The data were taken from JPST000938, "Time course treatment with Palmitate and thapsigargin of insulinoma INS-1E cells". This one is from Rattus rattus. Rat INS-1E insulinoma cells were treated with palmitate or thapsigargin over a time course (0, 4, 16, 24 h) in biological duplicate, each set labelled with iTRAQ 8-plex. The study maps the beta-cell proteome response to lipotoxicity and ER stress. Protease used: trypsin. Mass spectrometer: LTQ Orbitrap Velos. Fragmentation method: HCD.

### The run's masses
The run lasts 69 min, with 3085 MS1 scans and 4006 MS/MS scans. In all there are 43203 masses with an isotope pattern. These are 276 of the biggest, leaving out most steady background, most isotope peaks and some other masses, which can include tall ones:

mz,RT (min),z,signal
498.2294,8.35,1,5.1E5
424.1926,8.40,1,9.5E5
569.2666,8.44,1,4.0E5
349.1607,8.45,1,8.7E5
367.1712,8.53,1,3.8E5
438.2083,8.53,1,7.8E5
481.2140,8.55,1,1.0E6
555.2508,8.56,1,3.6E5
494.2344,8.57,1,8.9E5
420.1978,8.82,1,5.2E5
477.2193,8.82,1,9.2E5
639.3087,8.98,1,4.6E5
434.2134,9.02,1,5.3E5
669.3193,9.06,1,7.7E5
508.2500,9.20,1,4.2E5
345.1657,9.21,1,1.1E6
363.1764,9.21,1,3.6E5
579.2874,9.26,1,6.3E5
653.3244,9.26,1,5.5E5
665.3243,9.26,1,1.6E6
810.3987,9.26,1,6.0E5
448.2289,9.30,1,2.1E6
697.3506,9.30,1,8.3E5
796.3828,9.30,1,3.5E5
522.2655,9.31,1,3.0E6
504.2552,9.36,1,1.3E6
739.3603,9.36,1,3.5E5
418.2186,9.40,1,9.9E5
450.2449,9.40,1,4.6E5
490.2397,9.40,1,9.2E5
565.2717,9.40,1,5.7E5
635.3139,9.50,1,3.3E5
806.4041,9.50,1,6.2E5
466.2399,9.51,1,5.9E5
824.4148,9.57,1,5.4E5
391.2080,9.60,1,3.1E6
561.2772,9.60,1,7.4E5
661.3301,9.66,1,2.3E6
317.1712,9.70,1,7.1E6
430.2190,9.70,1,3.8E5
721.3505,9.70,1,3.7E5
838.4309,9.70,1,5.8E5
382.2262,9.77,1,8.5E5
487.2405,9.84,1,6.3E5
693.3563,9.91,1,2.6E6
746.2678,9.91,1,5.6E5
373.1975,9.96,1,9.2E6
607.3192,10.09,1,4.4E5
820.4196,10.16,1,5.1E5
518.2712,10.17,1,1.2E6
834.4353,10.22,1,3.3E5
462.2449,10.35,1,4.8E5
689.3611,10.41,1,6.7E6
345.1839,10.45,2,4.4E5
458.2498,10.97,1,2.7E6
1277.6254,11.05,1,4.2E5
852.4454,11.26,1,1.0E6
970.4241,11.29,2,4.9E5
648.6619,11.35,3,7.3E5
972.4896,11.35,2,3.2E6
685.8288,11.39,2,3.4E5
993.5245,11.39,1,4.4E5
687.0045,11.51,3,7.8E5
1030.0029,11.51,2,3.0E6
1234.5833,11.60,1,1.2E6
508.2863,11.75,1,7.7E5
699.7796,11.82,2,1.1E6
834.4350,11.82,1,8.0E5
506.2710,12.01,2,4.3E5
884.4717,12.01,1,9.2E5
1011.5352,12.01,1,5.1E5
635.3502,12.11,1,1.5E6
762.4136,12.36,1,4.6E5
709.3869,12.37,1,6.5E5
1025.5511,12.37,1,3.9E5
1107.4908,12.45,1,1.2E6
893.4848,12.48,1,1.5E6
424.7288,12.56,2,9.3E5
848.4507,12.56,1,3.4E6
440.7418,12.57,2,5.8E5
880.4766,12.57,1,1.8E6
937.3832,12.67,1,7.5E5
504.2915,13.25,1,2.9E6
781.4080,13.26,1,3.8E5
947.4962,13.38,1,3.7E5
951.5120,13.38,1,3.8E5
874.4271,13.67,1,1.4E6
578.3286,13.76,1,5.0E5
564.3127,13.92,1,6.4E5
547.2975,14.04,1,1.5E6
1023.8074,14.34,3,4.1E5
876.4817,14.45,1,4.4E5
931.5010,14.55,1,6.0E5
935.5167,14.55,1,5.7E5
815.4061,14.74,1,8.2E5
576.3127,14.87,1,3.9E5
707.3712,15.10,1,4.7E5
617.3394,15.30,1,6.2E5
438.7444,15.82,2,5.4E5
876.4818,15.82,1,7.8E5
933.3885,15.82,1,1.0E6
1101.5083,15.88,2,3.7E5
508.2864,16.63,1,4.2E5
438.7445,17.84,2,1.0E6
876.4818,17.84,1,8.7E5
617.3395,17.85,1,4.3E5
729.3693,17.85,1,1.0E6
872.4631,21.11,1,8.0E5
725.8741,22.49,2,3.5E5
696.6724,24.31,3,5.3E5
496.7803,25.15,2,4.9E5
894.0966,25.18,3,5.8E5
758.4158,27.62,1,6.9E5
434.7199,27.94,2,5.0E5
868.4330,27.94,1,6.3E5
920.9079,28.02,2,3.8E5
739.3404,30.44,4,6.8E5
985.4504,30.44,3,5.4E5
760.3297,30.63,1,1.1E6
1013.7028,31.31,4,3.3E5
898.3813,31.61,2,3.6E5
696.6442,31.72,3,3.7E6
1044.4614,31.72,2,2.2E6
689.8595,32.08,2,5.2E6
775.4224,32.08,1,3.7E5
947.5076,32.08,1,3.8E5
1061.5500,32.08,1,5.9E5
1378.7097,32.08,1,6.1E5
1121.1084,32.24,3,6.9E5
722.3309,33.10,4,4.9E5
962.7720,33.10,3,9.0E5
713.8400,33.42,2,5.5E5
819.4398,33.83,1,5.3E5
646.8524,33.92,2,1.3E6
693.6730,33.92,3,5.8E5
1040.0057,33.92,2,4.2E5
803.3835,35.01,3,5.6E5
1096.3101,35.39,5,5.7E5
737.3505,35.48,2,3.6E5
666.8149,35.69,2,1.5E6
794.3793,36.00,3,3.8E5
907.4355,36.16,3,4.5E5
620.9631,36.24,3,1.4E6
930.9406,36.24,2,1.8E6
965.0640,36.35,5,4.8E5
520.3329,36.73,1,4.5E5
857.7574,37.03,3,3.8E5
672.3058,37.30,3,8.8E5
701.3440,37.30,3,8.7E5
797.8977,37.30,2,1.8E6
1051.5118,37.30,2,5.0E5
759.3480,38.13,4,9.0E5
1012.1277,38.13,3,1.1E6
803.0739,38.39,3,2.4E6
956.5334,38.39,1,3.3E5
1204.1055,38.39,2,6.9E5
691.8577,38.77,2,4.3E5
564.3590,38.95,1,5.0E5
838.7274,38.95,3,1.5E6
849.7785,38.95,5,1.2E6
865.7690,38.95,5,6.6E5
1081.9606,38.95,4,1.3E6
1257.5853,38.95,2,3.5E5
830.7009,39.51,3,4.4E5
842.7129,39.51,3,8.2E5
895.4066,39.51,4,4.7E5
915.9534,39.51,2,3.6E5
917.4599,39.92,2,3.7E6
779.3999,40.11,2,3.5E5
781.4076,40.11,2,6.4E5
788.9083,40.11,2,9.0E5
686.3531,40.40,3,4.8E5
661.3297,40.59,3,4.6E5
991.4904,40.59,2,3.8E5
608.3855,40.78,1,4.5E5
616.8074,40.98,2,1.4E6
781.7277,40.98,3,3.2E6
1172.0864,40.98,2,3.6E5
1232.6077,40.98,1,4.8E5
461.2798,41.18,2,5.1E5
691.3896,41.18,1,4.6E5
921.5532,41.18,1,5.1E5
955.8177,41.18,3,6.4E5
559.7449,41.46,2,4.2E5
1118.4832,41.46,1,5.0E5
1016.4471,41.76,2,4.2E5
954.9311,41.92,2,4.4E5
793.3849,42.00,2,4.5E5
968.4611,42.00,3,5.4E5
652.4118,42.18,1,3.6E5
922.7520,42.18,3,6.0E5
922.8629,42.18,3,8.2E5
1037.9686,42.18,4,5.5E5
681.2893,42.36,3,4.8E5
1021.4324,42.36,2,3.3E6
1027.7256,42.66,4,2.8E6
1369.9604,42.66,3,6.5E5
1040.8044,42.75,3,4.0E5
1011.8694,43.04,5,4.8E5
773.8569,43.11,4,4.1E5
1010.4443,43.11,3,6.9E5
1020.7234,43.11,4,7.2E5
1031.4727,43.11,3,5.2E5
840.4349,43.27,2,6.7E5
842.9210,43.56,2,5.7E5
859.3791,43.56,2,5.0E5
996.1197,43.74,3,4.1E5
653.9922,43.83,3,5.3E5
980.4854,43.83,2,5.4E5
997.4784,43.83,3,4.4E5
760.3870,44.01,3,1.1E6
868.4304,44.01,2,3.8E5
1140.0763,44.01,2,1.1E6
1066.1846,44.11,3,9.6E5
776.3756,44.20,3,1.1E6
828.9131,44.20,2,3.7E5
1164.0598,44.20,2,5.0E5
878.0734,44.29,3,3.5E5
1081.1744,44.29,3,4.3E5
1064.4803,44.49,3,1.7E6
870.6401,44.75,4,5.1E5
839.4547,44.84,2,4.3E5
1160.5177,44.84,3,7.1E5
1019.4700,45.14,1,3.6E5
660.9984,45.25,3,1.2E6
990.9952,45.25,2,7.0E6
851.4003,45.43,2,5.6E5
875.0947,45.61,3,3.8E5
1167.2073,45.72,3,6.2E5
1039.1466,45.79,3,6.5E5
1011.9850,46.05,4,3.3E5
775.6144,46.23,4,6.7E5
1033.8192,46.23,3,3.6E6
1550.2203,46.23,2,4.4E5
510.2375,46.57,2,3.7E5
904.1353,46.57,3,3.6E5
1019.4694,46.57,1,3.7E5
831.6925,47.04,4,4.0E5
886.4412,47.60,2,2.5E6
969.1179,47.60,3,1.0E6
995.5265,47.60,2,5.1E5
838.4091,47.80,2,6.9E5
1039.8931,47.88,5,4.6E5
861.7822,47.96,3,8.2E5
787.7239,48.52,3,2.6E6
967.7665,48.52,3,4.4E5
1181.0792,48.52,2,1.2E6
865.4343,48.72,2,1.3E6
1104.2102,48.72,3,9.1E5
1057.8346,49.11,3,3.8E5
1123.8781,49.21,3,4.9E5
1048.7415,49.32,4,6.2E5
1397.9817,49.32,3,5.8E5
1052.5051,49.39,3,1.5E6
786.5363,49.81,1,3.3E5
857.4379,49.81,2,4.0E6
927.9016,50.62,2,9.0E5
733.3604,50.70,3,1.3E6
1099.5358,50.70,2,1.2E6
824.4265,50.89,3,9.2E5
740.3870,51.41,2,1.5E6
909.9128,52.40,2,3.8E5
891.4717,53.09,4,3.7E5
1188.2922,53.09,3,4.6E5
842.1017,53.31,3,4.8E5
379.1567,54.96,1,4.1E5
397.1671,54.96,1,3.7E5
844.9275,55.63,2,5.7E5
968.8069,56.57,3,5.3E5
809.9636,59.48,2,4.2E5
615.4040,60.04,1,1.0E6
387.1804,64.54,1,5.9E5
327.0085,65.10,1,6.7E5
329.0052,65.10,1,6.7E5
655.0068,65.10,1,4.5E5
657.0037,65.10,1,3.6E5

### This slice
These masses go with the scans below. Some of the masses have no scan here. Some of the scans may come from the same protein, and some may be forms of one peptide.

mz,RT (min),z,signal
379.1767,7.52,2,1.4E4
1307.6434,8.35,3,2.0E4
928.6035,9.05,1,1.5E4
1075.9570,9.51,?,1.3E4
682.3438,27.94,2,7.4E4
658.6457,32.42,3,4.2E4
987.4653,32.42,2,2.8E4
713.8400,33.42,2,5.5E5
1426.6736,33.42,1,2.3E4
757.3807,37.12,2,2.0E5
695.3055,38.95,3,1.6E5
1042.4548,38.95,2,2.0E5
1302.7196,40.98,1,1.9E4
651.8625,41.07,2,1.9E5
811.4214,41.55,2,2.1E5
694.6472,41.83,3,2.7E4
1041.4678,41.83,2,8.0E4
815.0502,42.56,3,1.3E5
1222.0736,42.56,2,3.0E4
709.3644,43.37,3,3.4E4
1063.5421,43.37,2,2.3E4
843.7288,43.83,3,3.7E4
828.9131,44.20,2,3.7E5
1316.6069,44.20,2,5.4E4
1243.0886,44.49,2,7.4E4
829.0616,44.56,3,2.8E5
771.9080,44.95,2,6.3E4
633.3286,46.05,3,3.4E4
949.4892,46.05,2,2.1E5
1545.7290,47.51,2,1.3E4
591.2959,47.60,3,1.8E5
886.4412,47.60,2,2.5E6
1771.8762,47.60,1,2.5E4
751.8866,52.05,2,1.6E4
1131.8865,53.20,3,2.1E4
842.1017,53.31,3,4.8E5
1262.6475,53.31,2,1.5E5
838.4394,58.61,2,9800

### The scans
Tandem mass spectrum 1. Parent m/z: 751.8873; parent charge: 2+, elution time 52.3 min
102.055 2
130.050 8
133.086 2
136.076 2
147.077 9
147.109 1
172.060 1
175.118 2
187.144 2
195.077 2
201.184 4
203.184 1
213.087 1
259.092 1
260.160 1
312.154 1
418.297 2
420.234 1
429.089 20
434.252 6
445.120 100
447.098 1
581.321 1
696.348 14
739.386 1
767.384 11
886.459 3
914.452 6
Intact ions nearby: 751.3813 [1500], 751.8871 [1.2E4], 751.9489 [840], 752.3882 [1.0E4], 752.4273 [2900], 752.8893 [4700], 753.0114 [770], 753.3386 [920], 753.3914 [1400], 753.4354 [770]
Fragment assignments:
- 102.055: imm E
- 130.050: y1-17
- 147.077: y1
- 260.160: y2
- 434.252: b1
- 581.321: b2
- 696.348: b3
- 739.386: a4
- 767.384: b4
- 886.459: a5
- 914.452: b5
Peptide matches:
#1 [iTRAQ8plex]-EFDAFVETLQ, probability 99%
Source protein: Autophagy-related protein 13 (Atg13, A0A8I5Y5V4, Rattus norvegicus)

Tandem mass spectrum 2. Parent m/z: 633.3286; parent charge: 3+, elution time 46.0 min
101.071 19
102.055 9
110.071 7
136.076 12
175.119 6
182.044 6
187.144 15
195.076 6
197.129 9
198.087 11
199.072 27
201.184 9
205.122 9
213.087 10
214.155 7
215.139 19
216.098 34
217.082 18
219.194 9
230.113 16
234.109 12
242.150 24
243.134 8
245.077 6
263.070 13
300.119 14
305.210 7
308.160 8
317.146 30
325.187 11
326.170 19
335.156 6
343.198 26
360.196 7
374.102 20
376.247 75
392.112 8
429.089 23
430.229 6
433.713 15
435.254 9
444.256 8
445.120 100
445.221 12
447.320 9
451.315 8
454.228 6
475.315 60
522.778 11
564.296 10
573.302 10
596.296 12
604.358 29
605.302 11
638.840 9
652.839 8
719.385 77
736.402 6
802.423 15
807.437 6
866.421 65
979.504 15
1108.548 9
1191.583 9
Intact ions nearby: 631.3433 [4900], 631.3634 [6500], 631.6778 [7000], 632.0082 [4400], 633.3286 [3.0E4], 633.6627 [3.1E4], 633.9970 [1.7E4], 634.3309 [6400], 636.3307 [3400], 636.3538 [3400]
Fragment assignments:
- 101.071: imm Q
- 102.055: imm E
- 187.144: TL-28 internal
- 197.129: TL-18 internal
- 214.155: LQ-28 internal
- 215.139: TL internal
- 216.098: y2-18
- 217.082: y2-17
- 230.113: TQ internal
- 234.109: y2
- 242.150: LQ internal
- 243.134: LE internal
- 245.077: ED internal
- 263.070: DM[Oxidation] internal
- 305.210: cleaved tag
- 317.146: y3-18
- 325.187: TLQ-18 internal
- 335.156: y3
- 343.198: TLQ internal
- 374.102: EDM[Oxidation]-18 internal
- 376.247: b1
- 392.112: EDM[Oxidation] internal
- 430.229: y4-18
- 447.320: a2
- 475.315: b2
- 604.358: b3
- 719.385: b4
- 802.423: b5-64
- 866.421: b5
- 979.504: b6
- 1108.548: b7
- 1191.583: b8-18
Peptide matches:
#1 [iTRAQ8plex]-AVEDM[Oxidation]LETLQITQS, probability 99%
Source protein: ER membrane protein complex subunit 2 (Emc2, B0BNG0, Rattus norvegicus)

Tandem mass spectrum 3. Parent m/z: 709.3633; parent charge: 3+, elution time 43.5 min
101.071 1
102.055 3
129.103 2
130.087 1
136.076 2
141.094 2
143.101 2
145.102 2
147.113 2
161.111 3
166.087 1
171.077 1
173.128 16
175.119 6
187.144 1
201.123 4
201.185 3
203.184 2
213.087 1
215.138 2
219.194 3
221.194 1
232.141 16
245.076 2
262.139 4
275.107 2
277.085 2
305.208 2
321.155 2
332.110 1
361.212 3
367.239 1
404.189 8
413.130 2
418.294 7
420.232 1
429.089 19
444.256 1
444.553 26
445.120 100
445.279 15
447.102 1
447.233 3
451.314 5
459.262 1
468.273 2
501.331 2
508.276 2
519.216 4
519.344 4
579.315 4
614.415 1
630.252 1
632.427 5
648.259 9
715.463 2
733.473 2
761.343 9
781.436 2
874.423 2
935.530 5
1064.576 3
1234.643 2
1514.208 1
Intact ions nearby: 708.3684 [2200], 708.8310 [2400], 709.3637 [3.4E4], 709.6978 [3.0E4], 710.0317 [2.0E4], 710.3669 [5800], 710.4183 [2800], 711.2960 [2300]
Fragment assignments:
- 102.055: imm E
- 175.119: y1
- 232.141: y2
- 305.208: cleaved tag
- 332.110: SDE internal
- 404.189: y4
- 418.294: b1
- 501.331: b2-18
- 519.216: y5
- 519.344: b2
- 614.415: b3-18
- 630.252: y6-18
- 632.427: b3
- 648.259: y6
- 715.463: b4-18
- 733.473: b4
- 761.343: y7
- 874.423: y8
- 935.530: b6
- 1064.576: b7
- 1234.643: b9-18
Peptide matches:
#1 [iTRAQ8plex]-LTLTSDESTLIEDGN[Deamidated]GR, probability 98%
Source protein: Serine incorporator 1 (Serinc1, Q7TNK0, Rattus norvegicus)

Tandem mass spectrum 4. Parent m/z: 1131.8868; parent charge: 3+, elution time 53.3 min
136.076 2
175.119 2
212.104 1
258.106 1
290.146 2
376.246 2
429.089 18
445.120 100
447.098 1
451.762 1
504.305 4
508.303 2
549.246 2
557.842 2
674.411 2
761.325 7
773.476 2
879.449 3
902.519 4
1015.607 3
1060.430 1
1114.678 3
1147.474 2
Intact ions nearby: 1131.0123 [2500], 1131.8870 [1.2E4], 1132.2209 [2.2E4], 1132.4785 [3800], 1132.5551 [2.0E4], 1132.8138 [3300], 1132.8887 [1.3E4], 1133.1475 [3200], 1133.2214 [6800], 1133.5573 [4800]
Fragment assignments:
- 175.119: y1
- 290.146: y2
- 549.246: y4
- 674.411: b3
- 761.325: y6
- 773.476: b4
- 902.519: b5
- 1015.607: b6
- 1060.430: y9
- 1114.678: b7
- 1147.474: y10
Peptide matches:
#1 [iTRAQ8plex]-QQLVELVAEQADLEQTFSPSDPDC[Carbamidomethyl]VDR, probability 90%
Source protein: Apoptosis inhibitor 5 (Api5, B1WC49, Rattus norvegicus)

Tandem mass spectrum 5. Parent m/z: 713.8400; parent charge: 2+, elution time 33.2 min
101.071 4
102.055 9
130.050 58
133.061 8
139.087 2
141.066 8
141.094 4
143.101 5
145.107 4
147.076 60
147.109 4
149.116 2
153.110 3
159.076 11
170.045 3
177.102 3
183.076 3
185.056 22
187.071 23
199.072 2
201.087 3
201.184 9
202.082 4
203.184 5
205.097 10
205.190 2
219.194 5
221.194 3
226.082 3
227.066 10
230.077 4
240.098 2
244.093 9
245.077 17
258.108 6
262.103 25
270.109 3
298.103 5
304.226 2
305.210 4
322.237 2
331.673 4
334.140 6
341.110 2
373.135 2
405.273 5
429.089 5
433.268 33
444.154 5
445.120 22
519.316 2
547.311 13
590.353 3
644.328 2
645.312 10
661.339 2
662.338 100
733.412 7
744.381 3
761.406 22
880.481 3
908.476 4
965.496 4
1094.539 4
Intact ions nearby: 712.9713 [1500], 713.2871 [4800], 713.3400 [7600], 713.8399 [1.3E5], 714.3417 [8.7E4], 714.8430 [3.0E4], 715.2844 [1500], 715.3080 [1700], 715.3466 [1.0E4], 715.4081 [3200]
Fragment assignments:
- 101.071: imm Q
- 102.055: imm E
- 130.050: y1-17
- 147.076: y1
- 159.076: GE-28 internal
- 177.102: FG-28 internal
- 183.076: EA-18 internal
- 187.071: GE internal
- 201.087: EA internal
- 202.082: ND-28 internal
- 205.097: FG internal
- 230.077: ND internal
- 240.098: GEA-18 internal
- 244.093: y2-18
- 245.077: y2-17
- 258.108: GEA internal
- 262.103: y2
- 305.210: cleaved tag
- 334.140: FGE internal
- 373.135: GEAD internal
- 405.273: a1
- 433.268: b1
- 519.316: a2
- 547.311: b2
- 644.328: b3-18
- 645.312: b3-17
- 662.338: b3
- 733.412: a4
- 744.381: b4-17
- 761.406: b4
- 880.481: a5
- 908.476: b5
- 965.496: b6
- 1094.539: b7
Peptide matches:
#1 [iTRAQ8plex]-QNDVFGEADQ, probability 99%
Source protein: Rab GDP dissociation inhibitor alpha (Gdi1, P50398, Rattus norvegicus)

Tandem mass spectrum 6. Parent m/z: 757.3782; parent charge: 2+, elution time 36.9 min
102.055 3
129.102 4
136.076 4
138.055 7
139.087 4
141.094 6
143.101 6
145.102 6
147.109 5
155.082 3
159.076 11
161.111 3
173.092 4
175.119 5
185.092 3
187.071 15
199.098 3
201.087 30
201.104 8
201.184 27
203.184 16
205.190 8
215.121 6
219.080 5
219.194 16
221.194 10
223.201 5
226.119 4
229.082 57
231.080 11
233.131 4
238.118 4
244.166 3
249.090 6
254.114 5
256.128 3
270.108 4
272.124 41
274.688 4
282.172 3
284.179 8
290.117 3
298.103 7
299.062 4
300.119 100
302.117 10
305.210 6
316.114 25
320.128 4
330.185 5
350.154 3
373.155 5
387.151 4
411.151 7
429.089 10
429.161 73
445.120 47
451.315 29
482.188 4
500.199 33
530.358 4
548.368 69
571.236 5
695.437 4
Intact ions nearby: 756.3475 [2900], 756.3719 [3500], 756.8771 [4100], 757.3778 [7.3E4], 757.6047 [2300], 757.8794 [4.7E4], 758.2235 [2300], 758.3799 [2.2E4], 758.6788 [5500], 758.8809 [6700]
Fragment assignments:
- 102.055: imm E
- 159.076: DA-28 internal
- 187.071: DA internal
- 201.087: a2
- 219.080: AM[Oxidation] internal
- 229.082: b2
- 231.080: M[Oxidation]T-18 internal
- 249.090: M[Oxidation]T internal
- 272.124: a3
- 290.117: AAM[Oxidation] internal
- 298.103: DAE-18 internal
- 300.119: b3
- 302.117: AM[Oxidation]T-18 internal
- 305.210: cleaved tag
- 316.114: DAE internal
- 320.128: AM[Oxidation]T internal
- 387.151: DAEA internal
- 411.151: b4-18
- 429.161: b4
- 451.315: y1
- 482.188: b5-18
- 500.199: b5
- 530.358: y2-18
- 548.368: y2
- 571.236: b6
- 695.437: y3
Peptide matches:
#1 [Acetyl]-ADAEAAM[Oxidation]TFPK[iTRAQ8plex], probability 99%
Source protein: H/ACA ribonucleoprotein complex subunit DKC1 (Dkc1, P40615, Rattus norvegicus)

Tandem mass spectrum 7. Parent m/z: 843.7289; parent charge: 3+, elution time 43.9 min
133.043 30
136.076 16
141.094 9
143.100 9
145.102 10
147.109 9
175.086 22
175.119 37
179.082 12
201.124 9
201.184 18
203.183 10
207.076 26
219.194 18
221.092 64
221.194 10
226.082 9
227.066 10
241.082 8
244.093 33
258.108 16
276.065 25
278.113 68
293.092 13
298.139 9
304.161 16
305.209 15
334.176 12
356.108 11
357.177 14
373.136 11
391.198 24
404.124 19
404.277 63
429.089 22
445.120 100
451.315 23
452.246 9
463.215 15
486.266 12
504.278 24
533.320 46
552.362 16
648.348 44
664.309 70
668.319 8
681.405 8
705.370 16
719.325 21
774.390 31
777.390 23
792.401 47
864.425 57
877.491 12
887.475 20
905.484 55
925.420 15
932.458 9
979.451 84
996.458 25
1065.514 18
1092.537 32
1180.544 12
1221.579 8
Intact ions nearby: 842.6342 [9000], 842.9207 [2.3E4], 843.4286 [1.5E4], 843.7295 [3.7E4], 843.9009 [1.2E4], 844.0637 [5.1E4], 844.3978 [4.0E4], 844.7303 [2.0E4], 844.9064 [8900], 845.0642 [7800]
Fragment assignments:
- 133.043: imm C(cam)
- 175.119: y1
- 201.124: SL internal
- 244.093: DQ internal
- 258.108: QE internal
- 276.065: C[Carbamidomethyl]D internal
- 304.161: y2
- 305.209: cleaved tag
- 373.136: DQE internal
- 404.124: C[Carbamidomethyl]DQ internal
- 404.277: b1
- 486.266: y4-18
- 504.278: y4
- 533.320: b2
- 648.348: b3
- 664.309: y5
- 705.370: b4
- 774.390: b5-18
- 777.390: y6
- 792.401: b5
- 864.425: y7
- 877.491: a6
- 887.475: b6-18
- 905.484: b6
- 979.451: y8
- 1065.514: b7
- 1092.537: y9
- 1180.544: b8
- 1221.579: y10
Peptide matches:
#1 [iTRAQ8plex]-VEN[Deamidated]GSLC[Carbamidomethyl]DQEIDSIC[Carbamidomethyl]SIER, probability 99%
Source protein: Phosphatidylinositol 3,4,5-trisphosphate 3-phosphatase and dual-specificity protein phosphatase PTEN (Pten, O54857, Rattus norvegicus)

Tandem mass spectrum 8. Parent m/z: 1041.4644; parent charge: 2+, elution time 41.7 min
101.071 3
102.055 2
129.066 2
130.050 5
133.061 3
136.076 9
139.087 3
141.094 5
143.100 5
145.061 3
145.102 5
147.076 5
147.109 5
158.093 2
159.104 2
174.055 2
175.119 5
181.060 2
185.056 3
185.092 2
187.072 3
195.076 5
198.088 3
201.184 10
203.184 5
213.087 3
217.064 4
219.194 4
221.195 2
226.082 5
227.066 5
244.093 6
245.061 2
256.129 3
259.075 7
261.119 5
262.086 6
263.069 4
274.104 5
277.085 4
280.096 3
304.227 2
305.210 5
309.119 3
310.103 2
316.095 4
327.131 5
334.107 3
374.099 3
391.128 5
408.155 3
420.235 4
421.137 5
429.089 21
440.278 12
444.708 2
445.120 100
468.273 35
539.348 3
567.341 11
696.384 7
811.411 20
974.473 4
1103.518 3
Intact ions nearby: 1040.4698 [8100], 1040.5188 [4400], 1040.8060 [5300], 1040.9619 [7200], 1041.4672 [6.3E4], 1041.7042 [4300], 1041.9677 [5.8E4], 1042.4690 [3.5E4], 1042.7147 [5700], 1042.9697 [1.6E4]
Fragment assignments:
- 101.071: imm Q
- 102.055: imm E
- 129.066: y1-18
- 130.050: y1-17
- 136.076: imm Y
- 147.076: y1
- 244.093: y2-17
- 261.119: y2
- 274.104: SGE internal
- 305.210: cleaved tag
- 316.095: GEM[Oxidation]-18 internal
- 334.107: GEM[Oxidation] internal
- 391.128: y3-17
- 408.155: y3
- 421.137: SGEM[Oxidation] internal
- 440.278: a1
- 468.273: b1
- 539.348: a2
- 567.341: b2
- 696.384: b3
- 811.411: b4
- 974.473: b5
- 1103.518: b6
Peptide matches:
#1 [iTRAQ8plex]-YVEDYEQGLSGEM[Oxidation]NQ, probability 99%
Source protein: P2X purinoceptor 4 (P2rx4, P51577, Rattus norvegicus)

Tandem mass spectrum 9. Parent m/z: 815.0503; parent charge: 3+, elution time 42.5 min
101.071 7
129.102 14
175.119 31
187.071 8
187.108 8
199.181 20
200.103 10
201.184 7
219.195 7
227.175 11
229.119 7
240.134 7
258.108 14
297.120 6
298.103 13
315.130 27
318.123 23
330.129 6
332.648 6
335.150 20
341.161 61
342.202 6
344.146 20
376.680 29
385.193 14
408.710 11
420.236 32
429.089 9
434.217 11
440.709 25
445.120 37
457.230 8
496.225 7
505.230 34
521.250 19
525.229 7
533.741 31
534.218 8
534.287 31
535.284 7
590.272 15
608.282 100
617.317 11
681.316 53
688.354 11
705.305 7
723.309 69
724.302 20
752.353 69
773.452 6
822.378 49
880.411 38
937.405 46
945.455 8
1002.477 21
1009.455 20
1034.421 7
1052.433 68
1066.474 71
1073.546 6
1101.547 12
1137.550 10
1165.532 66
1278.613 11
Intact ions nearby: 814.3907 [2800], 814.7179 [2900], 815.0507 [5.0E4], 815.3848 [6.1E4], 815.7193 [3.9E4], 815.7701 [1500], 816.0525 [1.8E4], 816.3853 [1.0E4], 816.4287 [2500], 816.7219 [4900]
Fragment assignments:
- 101.071: imm Q
- 175.119: y1
- 187.071: EG internal
- 187.108: SV internal
- 199.181: IL-28 internal
- 200.103: AQ internal
- 227.175: IL internal
- 229.119: LD internal
- 258.108: QE internal
- 297.120: QEG-18 internal
- 315.130: QEG internal
- 318.123: y2-17
- 330.129: DDV internal
- 335.150: y2
- 342.202: ILD internal
- 344.146: LDD internal
- 420.236: b1
- 434.217: y3
- 457.230: ILDD internal
- 521.250: y4
- 534.287: b2
- 535.284: b2+i
- 590.272: y5-18
- 608.282: y5
- 617.317: b3-64
- 681.316: b3
- 688.354: b4-64
- 705.305: y6-18
- 723.309: y6
- 724.302: y6+i
- 752.353: b4
- 822.378: y7
- 880.411: b5
- 937.405: y8
- 945.455: b6-64
- 1002.477: b7-64
- 1009.455: b6
- 1034.421: y9-18
- 1052.433: y9
- 1066.474: b7
- 1101.547: b8-64
- 1137.550: a8
- 1165.532: b8
- 1278.613: b9
Peptide matches:
#1 [iTRAQ8plex]-DNM[Oxidation]AQEGVILDDVDSSVC[Carbamidomethyl]R, probability 99%
Source protein: N-terminal Xaa-Pro-Lys N-methyltransferase 1 (Ntmt1, Q5BJX0, Rattus norvegicus)

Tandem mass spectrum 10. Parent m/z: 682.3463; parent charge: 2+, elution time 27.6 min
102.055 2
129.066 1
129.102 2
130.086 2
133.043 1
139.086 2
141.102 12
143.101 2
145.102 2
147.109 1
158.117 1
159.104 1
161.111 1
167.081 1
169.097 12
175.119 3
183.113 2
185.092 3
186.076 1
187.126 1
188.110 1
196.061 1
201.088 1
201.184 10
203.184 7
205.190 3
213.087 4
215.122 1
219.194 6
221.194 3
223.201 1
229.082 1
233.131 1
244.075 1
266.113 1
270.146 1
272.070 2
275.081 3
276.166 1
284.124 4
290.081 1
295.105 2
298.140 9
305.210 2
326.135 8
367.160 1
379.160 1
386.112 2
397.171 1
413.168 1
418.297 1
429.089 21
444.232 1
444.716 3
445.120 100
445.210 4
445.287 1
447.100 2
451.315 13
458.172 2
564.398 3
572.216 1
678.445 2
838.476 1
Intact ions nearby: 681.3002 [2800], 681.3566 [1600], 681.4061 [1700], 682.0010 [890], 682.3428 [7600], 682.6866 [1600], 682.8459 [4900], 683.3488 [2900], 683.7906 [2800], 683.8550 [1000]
Fragment assignments:
- 102.055: imm E
- 133.043: imm C(cam)
- 201.088: a2
- 229.082: b2
- 298.140: a3
- 305.210: cleaved tag
- 326.135: b3
- 379.160: b4-18
- 397.171: b4
- 451.315: y1
- 564.398: y2
- 678.445: y3
- 838.476: y4
Peptide matches:
#1 [Acetyl]-ADPAEC[Carbamidomethyl]NIK[iTRAQ8plex], probability 90%
Source protein: Kinesin-1 heavy chain (Kif5b, Q2PQA9, Rattus norvegicus)

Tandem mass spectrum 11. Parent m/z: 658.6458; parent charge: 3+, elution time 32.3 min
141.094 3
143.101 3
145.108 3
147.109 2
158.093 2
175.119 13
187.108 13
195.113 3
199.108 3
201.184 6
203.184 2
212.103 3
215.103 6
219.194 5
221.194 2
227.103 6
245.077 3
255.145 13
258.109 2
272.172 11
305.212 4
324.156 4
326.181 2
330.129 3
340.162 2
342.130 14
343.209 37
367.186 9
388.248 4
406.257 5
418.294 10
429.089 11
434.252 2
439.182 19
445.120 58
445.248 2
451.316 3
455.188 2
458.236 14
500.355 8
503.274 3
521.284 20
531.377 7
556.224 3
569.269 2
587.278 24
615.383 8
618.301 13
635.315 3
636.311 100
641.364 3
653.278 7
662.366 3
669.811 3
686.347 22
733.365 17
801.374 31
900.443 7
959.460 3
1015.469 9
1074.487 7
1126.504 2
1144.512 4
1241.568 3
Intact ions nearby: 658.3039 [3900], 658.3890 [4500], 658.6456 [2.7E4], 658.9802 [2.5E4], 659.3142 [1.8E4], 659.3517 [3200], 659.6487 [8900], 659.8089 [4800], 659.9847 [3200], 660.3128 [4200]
Fragment assignments:
- 158.093: y1-17
- 175.119: y1
- 187.108: DV-28 internal
- 195.113: PP internal
- 199.108: PE-28 internal
- 215.103: DV internal
- 227.103: PE internal
- 245.077: ED internal
- 255.145: y2-17
- 272.172: y2
- 305.212: cleaved tag
- 324.156: PPE internal
- 326.181: y3-17
- 330.129: DVD internal
- 342.130: PED internal
- 343.209: y3
- 406.257: b1
- 439.182: DPPE internal
- 458.236: y4
- 503.274: b2-18
- 521.284: b2
- 556.224: PEDVD internal
- 569.269: y5-18
- 587.278: y5
- 618.301: b3-18
- 636.311: b3
- 653.278: PPEDVD internal
- 669.811: y12(2+)
- 686.347: y6
- 733.365: b4
- 801.374: y7
- 900.443: y8
- 959.460: b6
- 1015.469: y9
- 1074.487: b7
- 1126.504: y10-18
- 1144.512: y10
- 1241.568: y11
Peptide matches:
#1 [iTRAQ8plex]-TDDPPEDVDVEDAPR, probability 99%
Source protein: Nuclear receptor binding SET domain protein 2 (Nsd2, D4A9J4, Rattus norvegicus)

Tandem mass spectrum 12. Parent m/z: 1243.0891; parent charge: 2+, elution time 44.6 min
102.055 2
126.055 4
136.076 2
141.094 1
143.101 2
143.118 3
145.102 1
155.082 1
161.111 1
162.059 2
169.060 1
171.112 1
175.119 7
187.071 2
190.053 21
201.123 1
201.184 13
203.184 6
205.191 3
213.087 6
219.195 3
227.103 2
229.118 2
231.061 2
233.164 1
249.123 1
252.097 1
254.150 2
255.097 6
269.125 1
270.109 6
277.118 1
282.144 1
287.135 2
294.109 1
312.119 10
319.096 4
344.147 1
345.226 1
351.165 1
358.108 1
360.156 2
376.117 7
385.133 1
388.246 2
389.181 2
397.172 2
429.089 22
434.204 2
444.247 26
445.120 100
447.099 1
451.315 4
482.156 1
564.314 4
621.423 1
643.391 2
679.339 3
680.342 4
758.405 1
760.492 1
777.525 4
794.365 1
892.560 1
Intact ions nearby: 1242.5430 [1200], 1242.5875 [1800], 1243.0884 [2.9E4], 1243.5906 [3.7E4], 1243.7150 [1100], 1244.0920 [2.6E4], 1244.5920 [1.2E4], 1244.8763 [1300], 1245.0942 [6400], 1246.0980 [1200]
Fragment assignments:
- 102.055: imm E
- 162.059: a1
- 190.053: b1
- 255.097: b2-64
- 312.119: b3-64
- 319.096: b2
- 358.108: b3-18
- 376.117: b3
- 451.315: y1
- 621.423: y3
- 760.492: y4-17
- 777.525: y4
- 892.560: y5
Peptide matches:
#1 [Acetyl]-M[Oxidation]EGLDDGPDFLSEEDRGLK[iTRAQ8plex], probability 90%
Source protein: Sorting nexin (Snx6, A0A8I5ZS69, Rattus norvegicus)

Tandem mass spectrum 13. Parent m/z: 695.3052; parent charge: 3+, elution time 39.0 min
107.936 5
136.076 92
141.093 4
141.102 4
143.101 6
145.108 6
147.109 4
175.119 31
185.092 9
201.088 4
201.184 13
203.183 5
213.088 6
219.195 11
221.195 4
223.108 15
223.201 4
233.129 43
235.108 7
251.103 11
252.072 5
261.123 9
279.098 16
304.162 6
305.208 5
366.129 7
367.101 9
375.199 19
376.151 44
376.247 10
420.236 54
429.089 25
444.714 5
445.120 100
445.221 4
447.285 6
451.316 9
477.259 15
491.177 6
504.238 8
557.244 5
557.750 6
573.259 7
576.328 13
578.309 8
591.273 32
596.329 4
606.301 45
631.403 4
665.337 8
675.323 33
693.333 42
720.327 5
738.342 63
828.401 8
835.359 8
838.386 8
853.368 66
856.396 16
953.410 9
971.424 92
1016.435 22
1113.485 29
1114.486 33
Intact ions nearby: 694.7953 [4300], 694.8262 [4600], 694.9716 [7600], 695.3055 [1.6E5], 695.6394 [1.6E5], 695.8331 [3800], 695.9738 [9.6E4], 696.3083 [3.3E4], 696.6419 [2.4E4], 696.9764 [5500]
Fragment assignments:
- 136.076: imm Y
- 175.119: y1
- 185.092: DP-28 internal
- 201.088: EA internal
- 213.088: DP internal
- 223.108: SY-28 internal
- 233.129: PY-28 internal
- 235.108: FS internal
- 251.103: SY internal
- 261.123: PY internal
- 279.098: YD internal
- 304.162: y2
- 305.208: cleaved tag
- 366.129: SYD internal
- 375.199: y3
- 376.151: YDP internal
- 420.236: b1
- 477.259: b2
- 491.177: DPYD internal
- 504.238: y4
- 557.244: y9(2+)
- 557.750: y9(2+)+i
- 573.259: y5-18
- 578.309: a3
- 591.273: y5
- 606.301: b3
- 665.337: a4
- 675.323: b4-18
- 693.333: b4
- 720.327: y6-18
- 738.342: y6
- 828.401: a5
- 835.359: y7-18
- 838.386: b5-18
- 853.368: y7
- 856.396: b5
- 953.410: b6-18
- 971.424: b6
- 1016.435: y8
- 1113.485: y9
- 1114.486: y9+i
Peptide matches:
#1 [iTRAQ8plex]-DGESYDPYDFSEAER, probability 99%
Source protein: DNA replication licensing factor MCM3 (Mcm3, D3ZFP4, Rattus norvegicus)

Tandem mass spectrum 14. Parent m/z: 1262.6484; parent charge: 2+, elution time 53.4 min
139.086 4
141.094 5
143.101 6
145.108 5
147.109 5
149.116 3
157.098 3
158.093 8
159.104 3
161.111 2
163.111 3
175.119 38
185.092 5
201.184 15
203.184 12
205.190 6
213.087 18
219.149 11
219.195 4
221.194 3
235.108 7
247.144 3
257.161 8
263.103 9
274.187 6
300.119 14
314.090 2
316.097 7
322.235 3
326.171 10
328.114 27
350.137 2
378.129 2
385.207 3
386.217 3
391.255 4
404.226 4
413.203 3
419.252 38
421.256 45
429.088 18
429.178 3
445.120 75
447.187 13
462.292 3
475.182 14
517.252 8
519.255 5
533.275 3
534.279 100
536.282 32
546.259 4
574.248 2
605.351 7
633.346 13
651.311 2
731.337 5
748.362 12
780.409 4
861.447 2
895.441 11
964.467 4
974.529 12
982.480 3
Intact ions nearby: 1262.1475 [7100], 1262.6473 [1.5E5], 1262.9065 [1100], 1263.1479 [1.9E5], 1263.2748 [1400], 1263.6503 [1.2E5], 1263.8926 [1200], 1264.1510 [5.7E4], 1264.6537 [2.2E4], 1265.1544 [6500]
Fragment assignments:
- 157.098: GV internal
- 158.093: y1-17
- 175.119: y1
- 185.092: SP internal
- 213.087: PD internal
- 219.149: VF-28 internal
- 235.108: FD-28 internal
- 247.144: VF internal
- 257.161: y2-17
- 263.103: FD internal
- 274.187: y2
- 300.119: SPD internal
- 326.171: PDL internal
- 328.114: PDD internal
- 350.137: FDS internal
- 378.129: DDF internal
- 391.255: a1
- 404.226: y3-17
- 413.203: SPDL internal
- 419.252: b1
- 421.256: y3
- 475.182: PDDF internal
- 517.252: b2-17
- 519.255: y4-17
- 534.279: b2
- 536.282: y4
- 574.248: PDDFV internal
- 605.351: a3
- 633.346: b3
- 651.311: y5
- 731.337: y6-17
- 748.362: y6
- 780.409: b4
- 861.447: y7
- 895.441: b5
- 964.467: b6-18
- 974.529: y8
- 982.480: b6
Peptide matches:
#1 [iTRAQ8plex]-NDVFDSLGVSPDLLPDDFVR, probability 99%
Source protein: SUMO-activating enzyme subunit 1 (Sae1, Q6AXQ0, Rattus norvegicus)

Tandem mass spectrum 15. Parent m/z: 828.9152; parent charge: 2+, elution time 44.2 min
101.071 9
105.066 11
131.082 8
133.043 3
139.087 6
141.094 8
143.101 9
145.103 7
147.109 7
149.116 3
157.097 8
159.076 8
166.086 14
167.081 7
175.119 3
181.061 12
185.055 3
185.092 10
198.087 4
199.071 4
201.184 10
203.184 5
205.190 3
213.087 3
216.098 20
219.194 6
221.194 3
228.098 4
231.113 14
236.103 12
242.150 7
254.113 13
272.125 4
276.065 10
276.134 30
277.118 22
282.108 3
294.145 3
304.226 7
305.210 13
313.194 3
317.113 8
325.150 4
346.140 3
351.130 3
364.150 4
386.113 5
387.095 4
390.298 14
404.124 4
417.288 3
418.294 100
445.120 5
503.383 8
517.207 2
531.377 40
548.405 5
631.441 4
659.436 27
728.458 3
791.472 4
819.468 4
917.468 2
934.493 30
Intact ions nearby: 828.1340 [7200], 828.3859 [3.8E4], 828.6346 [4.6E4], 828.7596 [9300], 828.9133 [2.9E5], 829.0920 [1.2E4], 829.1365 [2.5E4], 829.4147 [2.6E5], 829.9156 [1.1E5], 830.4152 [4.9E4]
Fragment assignments:
- 101.071: imm Q
- 131.082: SA-28 internal
- 133.043: imm C(cam)
- 157.097: PS-28 internal
- 159.076: SA internal
- 166.086: y1
- 167.081: PS-18 internal
- 185.092: PS internal
- 198.087: SQ-18 internal
- 213.087: DP internal
- 216.098: SQ internal
- 242.150: LQ internal
- 254.113: PSS-18 internal
- 272.125: PSS internal
- 276.065: C[Carbamidomethyl]D internal
- 276.134: y2-18
- 277.118: y2-17
- 294.145: y2
- 305.210: cleaved tag
- 364.150: y3-17
- 390.298: a1
- 404.124: QC[Carbamidomethyl]D internal
- 418.294: b1
- 503.383: a2
- 517.207: LQC[Carbamidomethyl]D internal
- 531.377: b2
- 631.441: a3
- 659.436: b3
- 791.472: a4
- 819.468: b4
- 917.468: b5-17
- 934.493: b5
Peptide matches:
#1 [iTRAQ8plex]-LLQC[Carbamidomethyl]DPSSASQF, probability 99%
Source protein: Neuron-specific calcium-binding protein hippocalcin (Hpca, P84076, Rattus norvegicus) (or a close relative)

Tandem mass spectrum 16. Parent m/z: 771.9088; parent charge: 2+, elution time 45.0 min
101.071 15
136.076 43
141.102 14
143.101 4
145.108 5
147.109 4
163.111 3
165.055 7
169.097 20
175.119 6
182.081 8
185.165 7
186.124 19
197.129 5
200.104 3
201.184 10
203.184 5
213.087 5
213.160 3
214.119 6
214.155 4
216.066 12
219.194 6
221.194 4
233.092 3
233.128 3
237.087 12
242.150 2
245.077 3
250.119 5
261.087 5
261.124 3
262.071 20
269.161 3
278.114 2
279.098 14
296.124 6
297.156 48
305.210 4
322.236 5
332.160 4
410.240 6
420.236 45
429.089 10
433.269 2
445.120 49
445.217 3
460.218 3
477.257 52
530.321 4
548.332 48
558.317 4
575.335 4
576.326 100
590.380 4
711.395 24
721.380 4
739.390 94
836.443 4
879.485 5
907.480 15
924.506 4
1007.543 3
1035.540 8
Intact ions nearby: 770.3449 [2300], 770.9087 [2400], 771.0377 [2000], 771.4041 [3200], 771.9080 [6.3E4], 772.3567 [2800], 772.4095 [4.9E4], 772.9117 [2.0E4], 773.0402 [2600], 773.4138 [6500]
Fragment assignments:
- 101.071: imm Q
- 136.076: imm Y
- 141.102: PA-28 internal
- 169.097: PA internal
- 182.081: y1
- 185.165: LV-28 internal
- 186.124: VN-28 internal
- 200.104: AQ internal
- 213.160: LV internal
- 214.119: VN internal
- 214.155: QL-28 internal
- 233.128: YP-28 internal
- 242.150: QL internal
- 261.124: YP internal
- 278.114: y2-18
- 279.098: y2-17
- 296.124: y2
- 297.156: PAQ internal
- 305.210: cleaved tag
- 332.160: YPA internal
- 410.240: PAQL internal
- 420.236: b1
- 460.218: YPAQ internal
- 477.257: b2
- 548.332: a3
- 558.317: b3-18
- 576.326: b3
- 711.395: a4
- 721.380: b4-18
- 739.390: b4
- 836.443: b5
- 879.485: a6
- 907.480: b6
- 1007.543: a7
- 1035.540: b7
Peptide matches:
#1 [iTRAQ8plex]-DGVYPAQLVNY, probability 99%
Source protein: Huntingtin-interacting protein 1-related protein (Hip1r, Q99PW9, Rattus norvegicus)

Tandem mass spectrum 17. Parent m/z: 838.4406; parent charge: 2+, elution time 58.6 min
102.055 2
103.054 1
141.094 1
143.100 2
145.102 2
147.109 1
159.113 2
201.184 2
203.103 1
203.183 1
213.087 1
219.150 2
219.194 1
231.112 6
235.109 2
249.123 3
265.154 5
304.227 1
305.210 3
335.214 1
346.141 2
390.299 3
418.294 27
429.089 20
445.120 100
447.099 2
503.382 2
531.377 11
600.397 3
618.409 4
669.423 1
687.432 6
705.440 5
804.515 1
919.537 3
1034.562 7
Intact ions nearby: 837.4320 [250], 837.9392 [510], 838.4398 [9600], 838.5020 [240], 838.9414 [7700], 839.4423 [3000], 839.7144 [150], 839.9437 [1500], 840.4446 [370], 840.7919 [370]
Fragment assignments:
- 102.055: imm E
- 265.154: y2
- 305.210: cleaved tag
- 390.299: a1
- 418.294: b1
- 503.382: a2
- 531.377: b2
- 600.397: b3-18
- 618.409: b3
- 687.432: b4-18
- 705.440: b4
- 804.515: b5
- 919.537: b6
- 1034.562: b7
Peptide matches:
#1 [iTRAQ8plex]-LISSVDDFTEFV, probability 99%
Source protein: Tuberin (Tsc2, P49816, Rattus norvegicus)

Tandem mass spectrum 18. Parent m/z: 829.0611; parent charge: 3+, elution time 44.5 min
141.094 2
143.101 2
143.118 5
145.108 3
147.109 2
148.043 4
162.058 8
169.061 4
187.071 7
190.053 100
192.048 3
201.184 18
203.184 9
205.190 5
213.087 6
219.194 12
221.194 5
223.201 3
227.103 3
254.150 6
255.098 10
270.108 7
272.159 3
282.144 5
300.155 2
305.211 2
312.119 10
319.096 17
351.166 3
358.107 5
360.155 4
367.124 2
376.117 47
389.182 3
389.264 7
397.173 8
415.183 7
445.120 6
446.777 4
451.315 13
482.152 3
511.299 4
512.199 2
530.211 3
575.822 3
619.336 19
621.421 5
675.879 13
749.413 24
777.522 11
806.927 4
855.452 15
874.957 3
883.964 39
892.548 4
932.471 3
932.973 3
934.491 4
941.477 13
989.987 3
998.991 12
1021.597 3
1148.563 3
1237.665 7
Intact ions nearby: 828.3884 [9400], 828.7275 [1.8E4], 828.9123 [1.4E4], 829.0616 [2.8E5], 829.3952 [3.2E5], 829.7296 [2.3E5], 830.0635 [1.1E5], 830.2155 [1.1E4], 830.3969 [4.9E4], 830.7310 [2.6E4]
Same neutral mass as scan 12, in a different charge state and at about the same time. Recurring here: scan 12's b1, b2, b3, y1, y3, y4 and y5.
Fragment assignments:
- 162.058: a1
- 169.061: EG-18 internal
- 187.071: EG internal
- 190.053: b1
- 213.087: PD internal
- 255.098: b2-64
- 270.108: DGP internal
- 282.144: EGL-18 internal
- 300.155: EGL internal
- 305.211: cleaved tag
- 312.119: b3-64
- 319.096: b2
- 358.107: b3-18
- 360.155: PDF internal
- 376.117: b3
- 389.264: y4(2+)
- 415.183: EGLD internal
- 446.777: y5(2+)
- 451.315: y1
- 511.299: y6(2+)
- 575.822: y7(2+)
- 619.336: y8(2+)
- 621.421: y3
- 675.879: y9(2+)
- 749.413: y10(2+)
- 777.522: y4
- 806.927: y11(2+)
- 855.452: y12(2+)
- 874.957: y13-18(2+)
- 883.964: y13(2+)
- 892.548: y5
- 932.471: y14-18(2+)
- 932.973: y14-17(2+)
- 941.477: y14(2+)
- 989.987: y15-18(2+)
- 998.991: y15(2+)
- 1021.597: y6
- 1148.563: y18(2+)
- 1237.665: y8
Peptide matches:
#1 [Acetyl]-M[Oxidation]EGLDDGPDFLSEEDRGLK[iTRAQ8plex], probability 99%
Source protein: Sorting nexin (Snx6, A0A8I5ZS69, Rattus norvegicus)

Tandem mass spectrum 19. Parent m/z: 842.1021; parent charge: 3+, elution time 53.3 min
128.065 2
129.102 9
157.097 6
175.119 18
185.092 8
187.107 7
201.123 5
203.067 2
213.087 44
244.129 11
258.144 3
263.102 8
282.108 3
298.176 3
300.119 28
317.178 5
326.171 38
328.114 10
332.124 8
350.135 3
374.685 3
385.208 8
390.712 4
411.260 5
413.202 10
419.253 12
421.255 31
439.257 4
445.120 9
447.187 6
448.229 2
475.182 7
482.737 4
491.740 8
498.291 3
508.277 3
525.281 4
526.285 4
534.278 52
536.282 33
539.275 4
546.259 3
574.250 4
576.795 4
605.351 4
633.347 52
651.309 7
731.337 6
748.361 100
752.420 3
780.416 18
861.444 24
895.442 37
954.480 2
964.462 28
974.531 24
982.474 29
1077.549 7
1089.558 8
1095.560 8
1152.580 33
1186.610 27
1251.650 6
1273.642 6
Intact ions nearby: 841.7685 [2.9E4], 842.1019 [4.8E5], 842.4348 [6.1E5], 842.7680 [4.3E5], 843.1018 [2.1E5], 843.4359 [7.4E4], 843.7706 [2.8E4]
Same neutral mass as scan 14, in a different charge state and at about the same time. The peaks in common include that scan's b6, y1, y3, y4, y5, y6, y7 and y8.
Fragment assignments:
- 129.102: GV-28 internal
- 157.097: GV internal
- 175.119: y1
- 185.092: SP internal
- 187.107: VS internal
- 201.123: SL internal
- 203.067: DS internal
- 213.087: PD internal
- 244.129: GVS internal
- 258.144: SLG internal
- 263.102: FD internal
- 282.108: SPD-18 internal
- 300.119: SPD internal
- 326.171: PDL internal
- 328.114: PDD internal
- 332.124: FDS-18 internal
- 350.135: FDS internal
- 374.685: y6(2+)
- 413.202: SPDL internal
- 419.253: b1
- 421.255: y3
- 439.257: PDLL internal
- 475.182: PDDF internal
- 534.278: b2
- 536.282: y4
- 574.250: PDDFV internal
- 605.351: a3
- 633.347: b3
- 651.309: y5
- 731.337: y6-17
- 748.361: y6
- 752.420: a4
- 780.416: b4
- 861.444: y7
- 895.442: b5
- 954.480: a6
- 964.462: b6-18
- 974.531: y8
- 982.474: b6
- 1077.549: b7-18
- 1089.558: y9
- 1095.560: b7
- 1152.580: b8
- 1186.610: y10
- 1251.650: b9
- 1273.642: y11
Peptide matches:
#1 [iTRAQ8plex]-NDVFDSLGVSPDLLPDDFVR, probability 99%
Source protein: SUMO-activating enzyme subunit 1 (Sae1, Q6AXQ0, Rattus norvegicus)

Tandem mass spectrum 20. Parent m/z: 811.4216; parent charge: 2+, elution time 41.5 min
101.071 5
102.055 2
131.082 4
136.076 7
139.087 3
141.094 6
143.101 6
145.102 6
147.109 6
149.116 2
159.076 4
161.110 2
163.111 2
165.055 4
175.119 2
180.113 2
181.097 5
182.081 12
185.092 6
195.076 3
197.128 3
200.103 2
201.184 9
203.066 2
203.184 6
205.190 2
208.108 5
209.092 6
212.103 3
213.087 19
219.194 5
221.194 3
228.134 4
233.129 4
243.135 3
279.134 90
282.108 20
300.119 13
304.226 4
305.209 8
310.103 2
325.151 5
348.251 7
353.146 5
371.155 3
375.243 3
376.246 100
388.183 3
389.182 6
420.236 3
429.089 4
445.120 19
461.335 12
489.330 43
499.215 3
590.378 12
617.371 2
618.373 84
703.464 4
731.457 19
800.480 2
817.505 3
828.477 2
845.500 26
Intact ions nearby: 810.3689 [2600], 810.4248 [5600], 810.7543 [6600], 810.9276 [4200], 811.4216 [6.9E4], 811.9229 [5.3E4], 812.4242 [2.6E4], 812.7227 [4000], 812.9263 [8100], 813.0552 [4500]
Fragment assignments:
- 101.071: imm Q
- 102.055: imm E
- 131.082: SA-28 internal
- 136.076: imm Y
- 159.076: SA internal
- 182.081: y1
- 185.092: PD-28 internal
- 200.103: AQ internal
- 203.066: DS internal
- 212.103: NP internal
- 213.087: PD internal
- 228.134: IN internal
- 243.135: IE internal
- 279.134: y2
- 282.108: PDS-18 internal
- 300.119: PDS internal
- 305.209: cleaved tag
- 348.251: a1
- 371.155: PDSA internal
- 376.246: b1
- 389.182: y3-18
- 461.335: a2
- 489.330: b2
- 499.215: PDSAQ internal
- 590.378: a3
- 618.373: b3
- 703.464: a4
- 731.457: b4
- 817.505: a5
- 828.477: b5-17
- 845.500: b5
Peptide matches:
#1 [iTRAQ8plex]-AIEINPDSAQPY, probability 99%
Source protein: Hsc70-interacting protein (St13, P50503, Rattus norvegicus)

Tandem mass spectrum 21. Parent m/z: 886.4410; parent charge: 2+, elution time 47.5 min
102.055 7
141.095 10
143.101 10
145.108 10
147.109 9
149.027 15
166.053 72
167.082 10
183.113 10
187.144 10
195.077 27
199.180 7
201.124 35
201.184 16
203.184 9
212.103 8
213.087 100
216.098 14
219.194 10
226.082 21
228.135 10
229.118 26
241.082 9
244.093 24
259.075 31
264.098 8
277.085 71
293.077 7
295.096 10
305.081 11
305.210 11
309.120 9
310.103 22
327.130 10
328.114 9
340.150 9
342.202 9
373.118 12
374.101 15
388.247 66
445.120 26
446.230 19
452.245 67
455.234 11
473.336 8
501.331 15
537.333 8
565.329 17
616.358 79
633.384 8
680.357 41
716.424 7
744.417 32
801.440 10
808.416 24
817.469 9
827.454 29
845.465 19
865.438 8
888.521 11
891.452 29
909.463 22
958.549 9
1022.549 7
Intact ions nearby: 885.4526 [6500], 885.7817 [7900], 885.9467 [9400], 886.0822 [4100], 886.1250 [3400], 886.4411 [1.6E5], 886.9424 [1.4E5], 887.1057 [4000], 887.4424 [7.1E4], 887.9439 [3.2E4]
Fragment assignments:
- 102.055: imm E
- 166.053: y1
- 277.085: y2-18
- 295.096: y2
- 305.210: cleaved tag
- 342.202: LLD internal
- 452.245: b1
- 501.331: b2-64
- 537.333: a2
- 565.329: b2
- 616.358: b3-64
- 680.357: b3
- 744.417: b4-64
- 808.416: b4
- 845.465: b5-64
- 891.452: b5-18
- 909.463: b5
- 958.549: b6-64
- 1022.549: b6
Peptide matches:
#1 [iTRAQ8plex]-M[Oxidation]LDQTLLDLNEM[Oxidation], probability 99%
Source protein: Tropomyosin alpha-3 chain (Tpm3, Q63610, Rattus norvegicus)

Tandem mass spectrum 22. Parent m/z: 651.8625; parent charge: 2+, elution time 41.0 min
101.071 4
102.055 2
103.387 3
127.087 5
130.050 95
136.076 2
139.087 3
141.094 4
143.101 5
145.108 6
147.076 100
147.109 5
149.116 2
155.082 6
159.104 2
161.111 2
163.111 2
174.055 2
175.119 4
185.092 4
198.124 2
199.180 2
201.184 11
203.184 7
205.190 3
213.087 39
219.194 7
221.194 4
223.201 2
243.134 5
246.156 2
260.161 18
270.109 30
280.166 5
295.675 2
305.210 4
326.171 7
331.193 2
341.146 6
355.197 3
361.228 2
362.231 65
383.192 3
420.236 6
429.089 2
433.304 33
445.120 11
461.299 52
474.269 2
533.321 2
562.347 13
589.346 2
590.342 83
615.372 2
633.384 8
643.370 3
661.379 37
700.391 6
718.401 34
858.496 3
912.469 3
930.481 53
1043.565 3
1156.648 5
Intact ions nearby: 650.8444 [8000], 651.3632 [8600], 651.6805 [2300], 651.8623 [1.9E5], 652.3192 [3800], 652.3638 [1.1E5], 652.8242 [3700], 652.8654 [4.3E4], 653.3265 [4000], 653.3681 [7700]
Fragment assignments:
- 101.071: imm Q
- 102.055: imm E
- 127.087: GP-28 internal
- 130.050: y1-17
- 147.076: y1
- 155.082: GP internal
- 185.092: PD-28 internal
- 213.087: PD internal
- 243.134: y2-17
- 260.161: y2
- 270.109: GPD internal
- 305.210: cleaved tag
- 326.171: PDL internal
- 341.146: AGPD internal
- 362.231: b1
- 383.192: GPDL internal
- 433.304: a2
- 461.299: b2
- 562.347: a3
- 590.342: b3
- 633.384: a4
- 661.379: b4
- 700.391: b5-18
- 718.401: b5
- 912.469: b7-18
- 930.481: b7
- 1043.565: b8
- 1156.648: b9
Peptide matches:
#1 [iTRAQ8plex]-GVEAGPDLLQ, probability 99%
Source protein: Heterogeneous nuclear ribonucleoprotein Q (Syncrip, A0A0G2K9J1, Rattus norvegicus)

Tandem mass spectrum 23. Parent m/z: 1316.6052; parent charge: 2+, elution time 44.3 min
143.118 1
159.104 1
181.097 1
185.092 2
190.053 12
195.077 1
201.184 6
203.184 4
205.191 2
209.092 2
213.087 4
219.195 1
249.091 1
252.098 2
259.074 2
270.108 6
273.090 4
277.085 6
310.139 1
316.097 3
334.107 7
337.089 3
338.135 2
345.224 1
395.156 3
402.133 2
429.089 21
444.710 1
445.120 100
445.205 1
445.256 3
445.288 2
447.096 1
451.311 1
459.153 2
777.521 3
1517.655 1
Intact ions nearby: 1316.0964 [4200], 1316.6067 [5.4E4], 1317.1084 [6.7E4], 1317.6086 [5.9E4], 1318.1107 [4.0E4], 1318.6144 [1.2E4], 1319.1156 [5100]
Compared with scan 12, the neutral mass is about 147.03 Da heavier. Shared peaks include that scan's b1, y1 and y4.
Fragment assignments:
- 190.053: b1
- 273.090: b2-64
- 337.089: b2
- 402.133: b3-64
- 451.311: y1
- 459.153: b4-64
- 777.521: y4
Peptide matches:
#1 [Acetyl]-M[Oxidation]M[Oxidation]EGLDDGPDFLSEEDRGLK[iTRAQ8plex], probability 60%
Source protein: Sorting nexin (Snx6, A0A8I5ZS69, Rattus norvegicus), if the peptide is right

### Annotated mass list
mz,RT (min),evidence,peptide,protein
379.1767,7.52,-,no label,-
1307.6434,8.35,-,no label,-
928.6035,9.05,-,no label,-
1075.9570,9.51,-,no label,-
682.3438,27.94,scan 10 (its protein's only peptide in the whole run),[Acetyl]-ADPAEC[Carbamidomethyl]NIK[iTRAQ8plex],Kif5b (rests on one peptide)
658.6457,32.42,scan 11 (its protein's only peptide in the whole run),[iTRAQ8plex]-TDDPPEDVDVEDAPR,Nsd2 (rests on one peptide)
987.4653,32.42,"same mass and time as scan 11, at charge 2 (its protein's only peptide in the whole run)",[iTRAQ8plex]-TDDPPEDVDVEDAPR,Nsd2 (rests on one peptide)
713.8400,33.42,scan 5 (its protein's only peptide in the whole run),[iTRAQ8plex]-QNDVFGEADQ,Gdi1 (rests on one peptide)
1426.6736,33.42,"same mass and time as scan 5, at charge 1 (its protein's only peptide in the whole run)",[iTRAQ8plex]-QNDVFGEADQ,Gdi1 (rests on one peptide)
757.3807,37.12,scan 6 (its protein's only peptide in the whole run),[Acetyl]-ADAEAAM[Oxidation]TFPK[iTRAQ8plex],Dkc1 (rests on one peptide)
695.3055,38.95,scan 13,[iTRAQ8plex]-DGESYDPYDFSEAER,Mcm3
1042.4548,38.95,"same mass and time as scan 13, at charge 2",[iTRAQ8plex]-DGESYDPYDFSEAER,Mcm3
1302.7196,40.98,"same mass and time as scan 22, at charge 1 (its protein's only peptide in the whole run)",[iTRAQ8plex]-GVEAGPDLLQ,Syncrip (rests on one peptide)
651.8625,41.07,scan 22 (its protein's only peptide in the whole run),[iTRAQ8plex]-GVEAGPDLLQ,Syncrip (rests on one peptide)
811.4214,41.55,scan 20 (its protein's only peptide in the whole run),[iTRAQ8plex]-AIEINPDSAQPY,St13 (rests on one peptide)
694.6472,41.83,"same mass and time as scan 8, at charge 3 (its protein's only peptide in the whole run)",[iTRAQ8plex]-YVEDYEQGLSGEM[Oxidation]NQ,P2rx4 (rests on one peptide)
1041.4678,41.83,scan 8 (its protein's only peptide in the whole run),[iTRAQ8plex]-YVEDYEQGLSGEM[Oxidation]NQ,P2rx4 (rests on one peptide)
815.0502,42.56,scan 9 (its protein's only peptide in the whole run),[iTRAQ8plex]-DNM[Oxidation]AQEGVILDDVDSSVC[Carbamidomethyl]R,Ntmt1 (rests on one peptide)
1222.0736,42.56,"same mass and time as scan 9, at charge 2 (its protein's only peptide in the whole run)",[iTRAQ8plex]-DNM[Oxidation]AQEGVILDDVDSSVC[Carbamidomethyl]R,Ntmt1 (rests on one peptide)
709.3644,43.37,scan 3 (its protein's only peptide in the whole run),[iTRAQ8plex]-LTLTSDESTLIEDGN[Deamidated]GR,Serinc1 (rests on one peptide)
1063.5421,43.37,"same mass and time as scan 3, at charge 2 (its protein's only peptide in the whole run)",[iTRAQ8plex]-LTLTSDESTLIEDGN[Deamidated]GR,Serinc1 (rests on one peptide)
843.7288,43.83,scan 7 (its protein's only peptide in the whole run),[iTRAQ8plex]-VEN[Deamidated]GSLC[Carbamidomethyl]DQEIDSIC[Carbamidomethyl]SIER,Pten (rests on one peptide)
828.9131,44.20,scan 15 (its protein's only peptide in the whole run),[iTRAQ8plex]-LLQC[Carbamidomethyl]DPSSASQF,Hpca (or a close relative) (rests on one peptide)
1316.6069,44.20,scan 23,[Acetyl]-M[Oxidation]M[Oxidation]EGLDDGPDFLSEEDRGLK[iTRAQ8plex] (uncertain),"Snx6, if the peptide is right"
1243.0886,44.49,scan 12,[Acetyl]-M[Oxidation]EGLDDGPDFLSEEDRGLK[iTRAQ8plex],Snx6
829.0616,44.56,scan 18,[Acetyl]-M[Oxidation]EGLDDGPDFLSEEDRGLK[iTRAQ8plex],Snx6
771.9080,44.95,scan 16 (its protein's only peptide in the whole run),[iTRAQ8plex]-DGVYPAQLVNY,Hip1r (rests on one peptide)
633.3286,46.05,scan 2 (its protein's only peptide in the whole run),[iTRAQ8plex]-AVEDM[Oxidation]LETLQITQS,Emc2 (rests on one peptide)
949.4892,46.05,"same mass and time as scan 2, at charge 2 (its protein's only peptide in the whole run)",[iTRAQ8plex]-AVEDM[Oxidation]LETLQITQS,Emc2 (rests on one peptide)
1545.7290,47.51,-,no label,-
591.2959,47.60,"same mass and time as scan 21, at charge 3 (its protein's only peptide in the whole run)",[iTRAQ8plex]-M[Oxidation]LDQTLLDLNEM[Oxidation],Tpm3 (rests on one peptide)
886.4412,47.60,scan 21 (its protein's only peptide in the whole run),[iTRAQ8plex]-M[Oxidation]LDQTLLDLNEM[Oxidation],Tpm3 (rests on one peptide)
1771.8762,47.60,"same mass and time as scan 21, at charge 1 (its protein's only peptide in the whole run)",[iTRAQ8plex]-M[Oxidation]LDQTLLDLNEM[Oxidation],Tpm3 (rests on one peptide)
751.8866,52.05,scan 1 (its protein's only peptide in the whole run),[iTRAQ8plex]-EFDAFVETLQ,Atg13 (rests on one peptide)
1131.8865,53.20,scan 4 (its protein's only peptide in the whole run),[iTRAQ8plex]-QQLVELVAEQADLEQTFSPSDPDC[Carbamidomethyl]VDR,Api5 (rests on one peptide)
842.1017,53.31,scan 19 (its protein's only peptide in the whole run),[iTRAQ8plex]-NDVFDSLGVSPDLLPDDFVR,Sae1 (rests on one peptide)
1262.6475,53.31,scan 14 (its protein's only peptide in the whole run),[iTRAQ8plex]-NDVFDSLGVSPDLLPDDFVR,Sae1 (rests on one peptide)
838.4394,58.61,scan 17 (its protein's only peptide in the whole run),[iTRAQ8plex]-LISSVDDFTEFV,Tsc2 (rests on one peptide)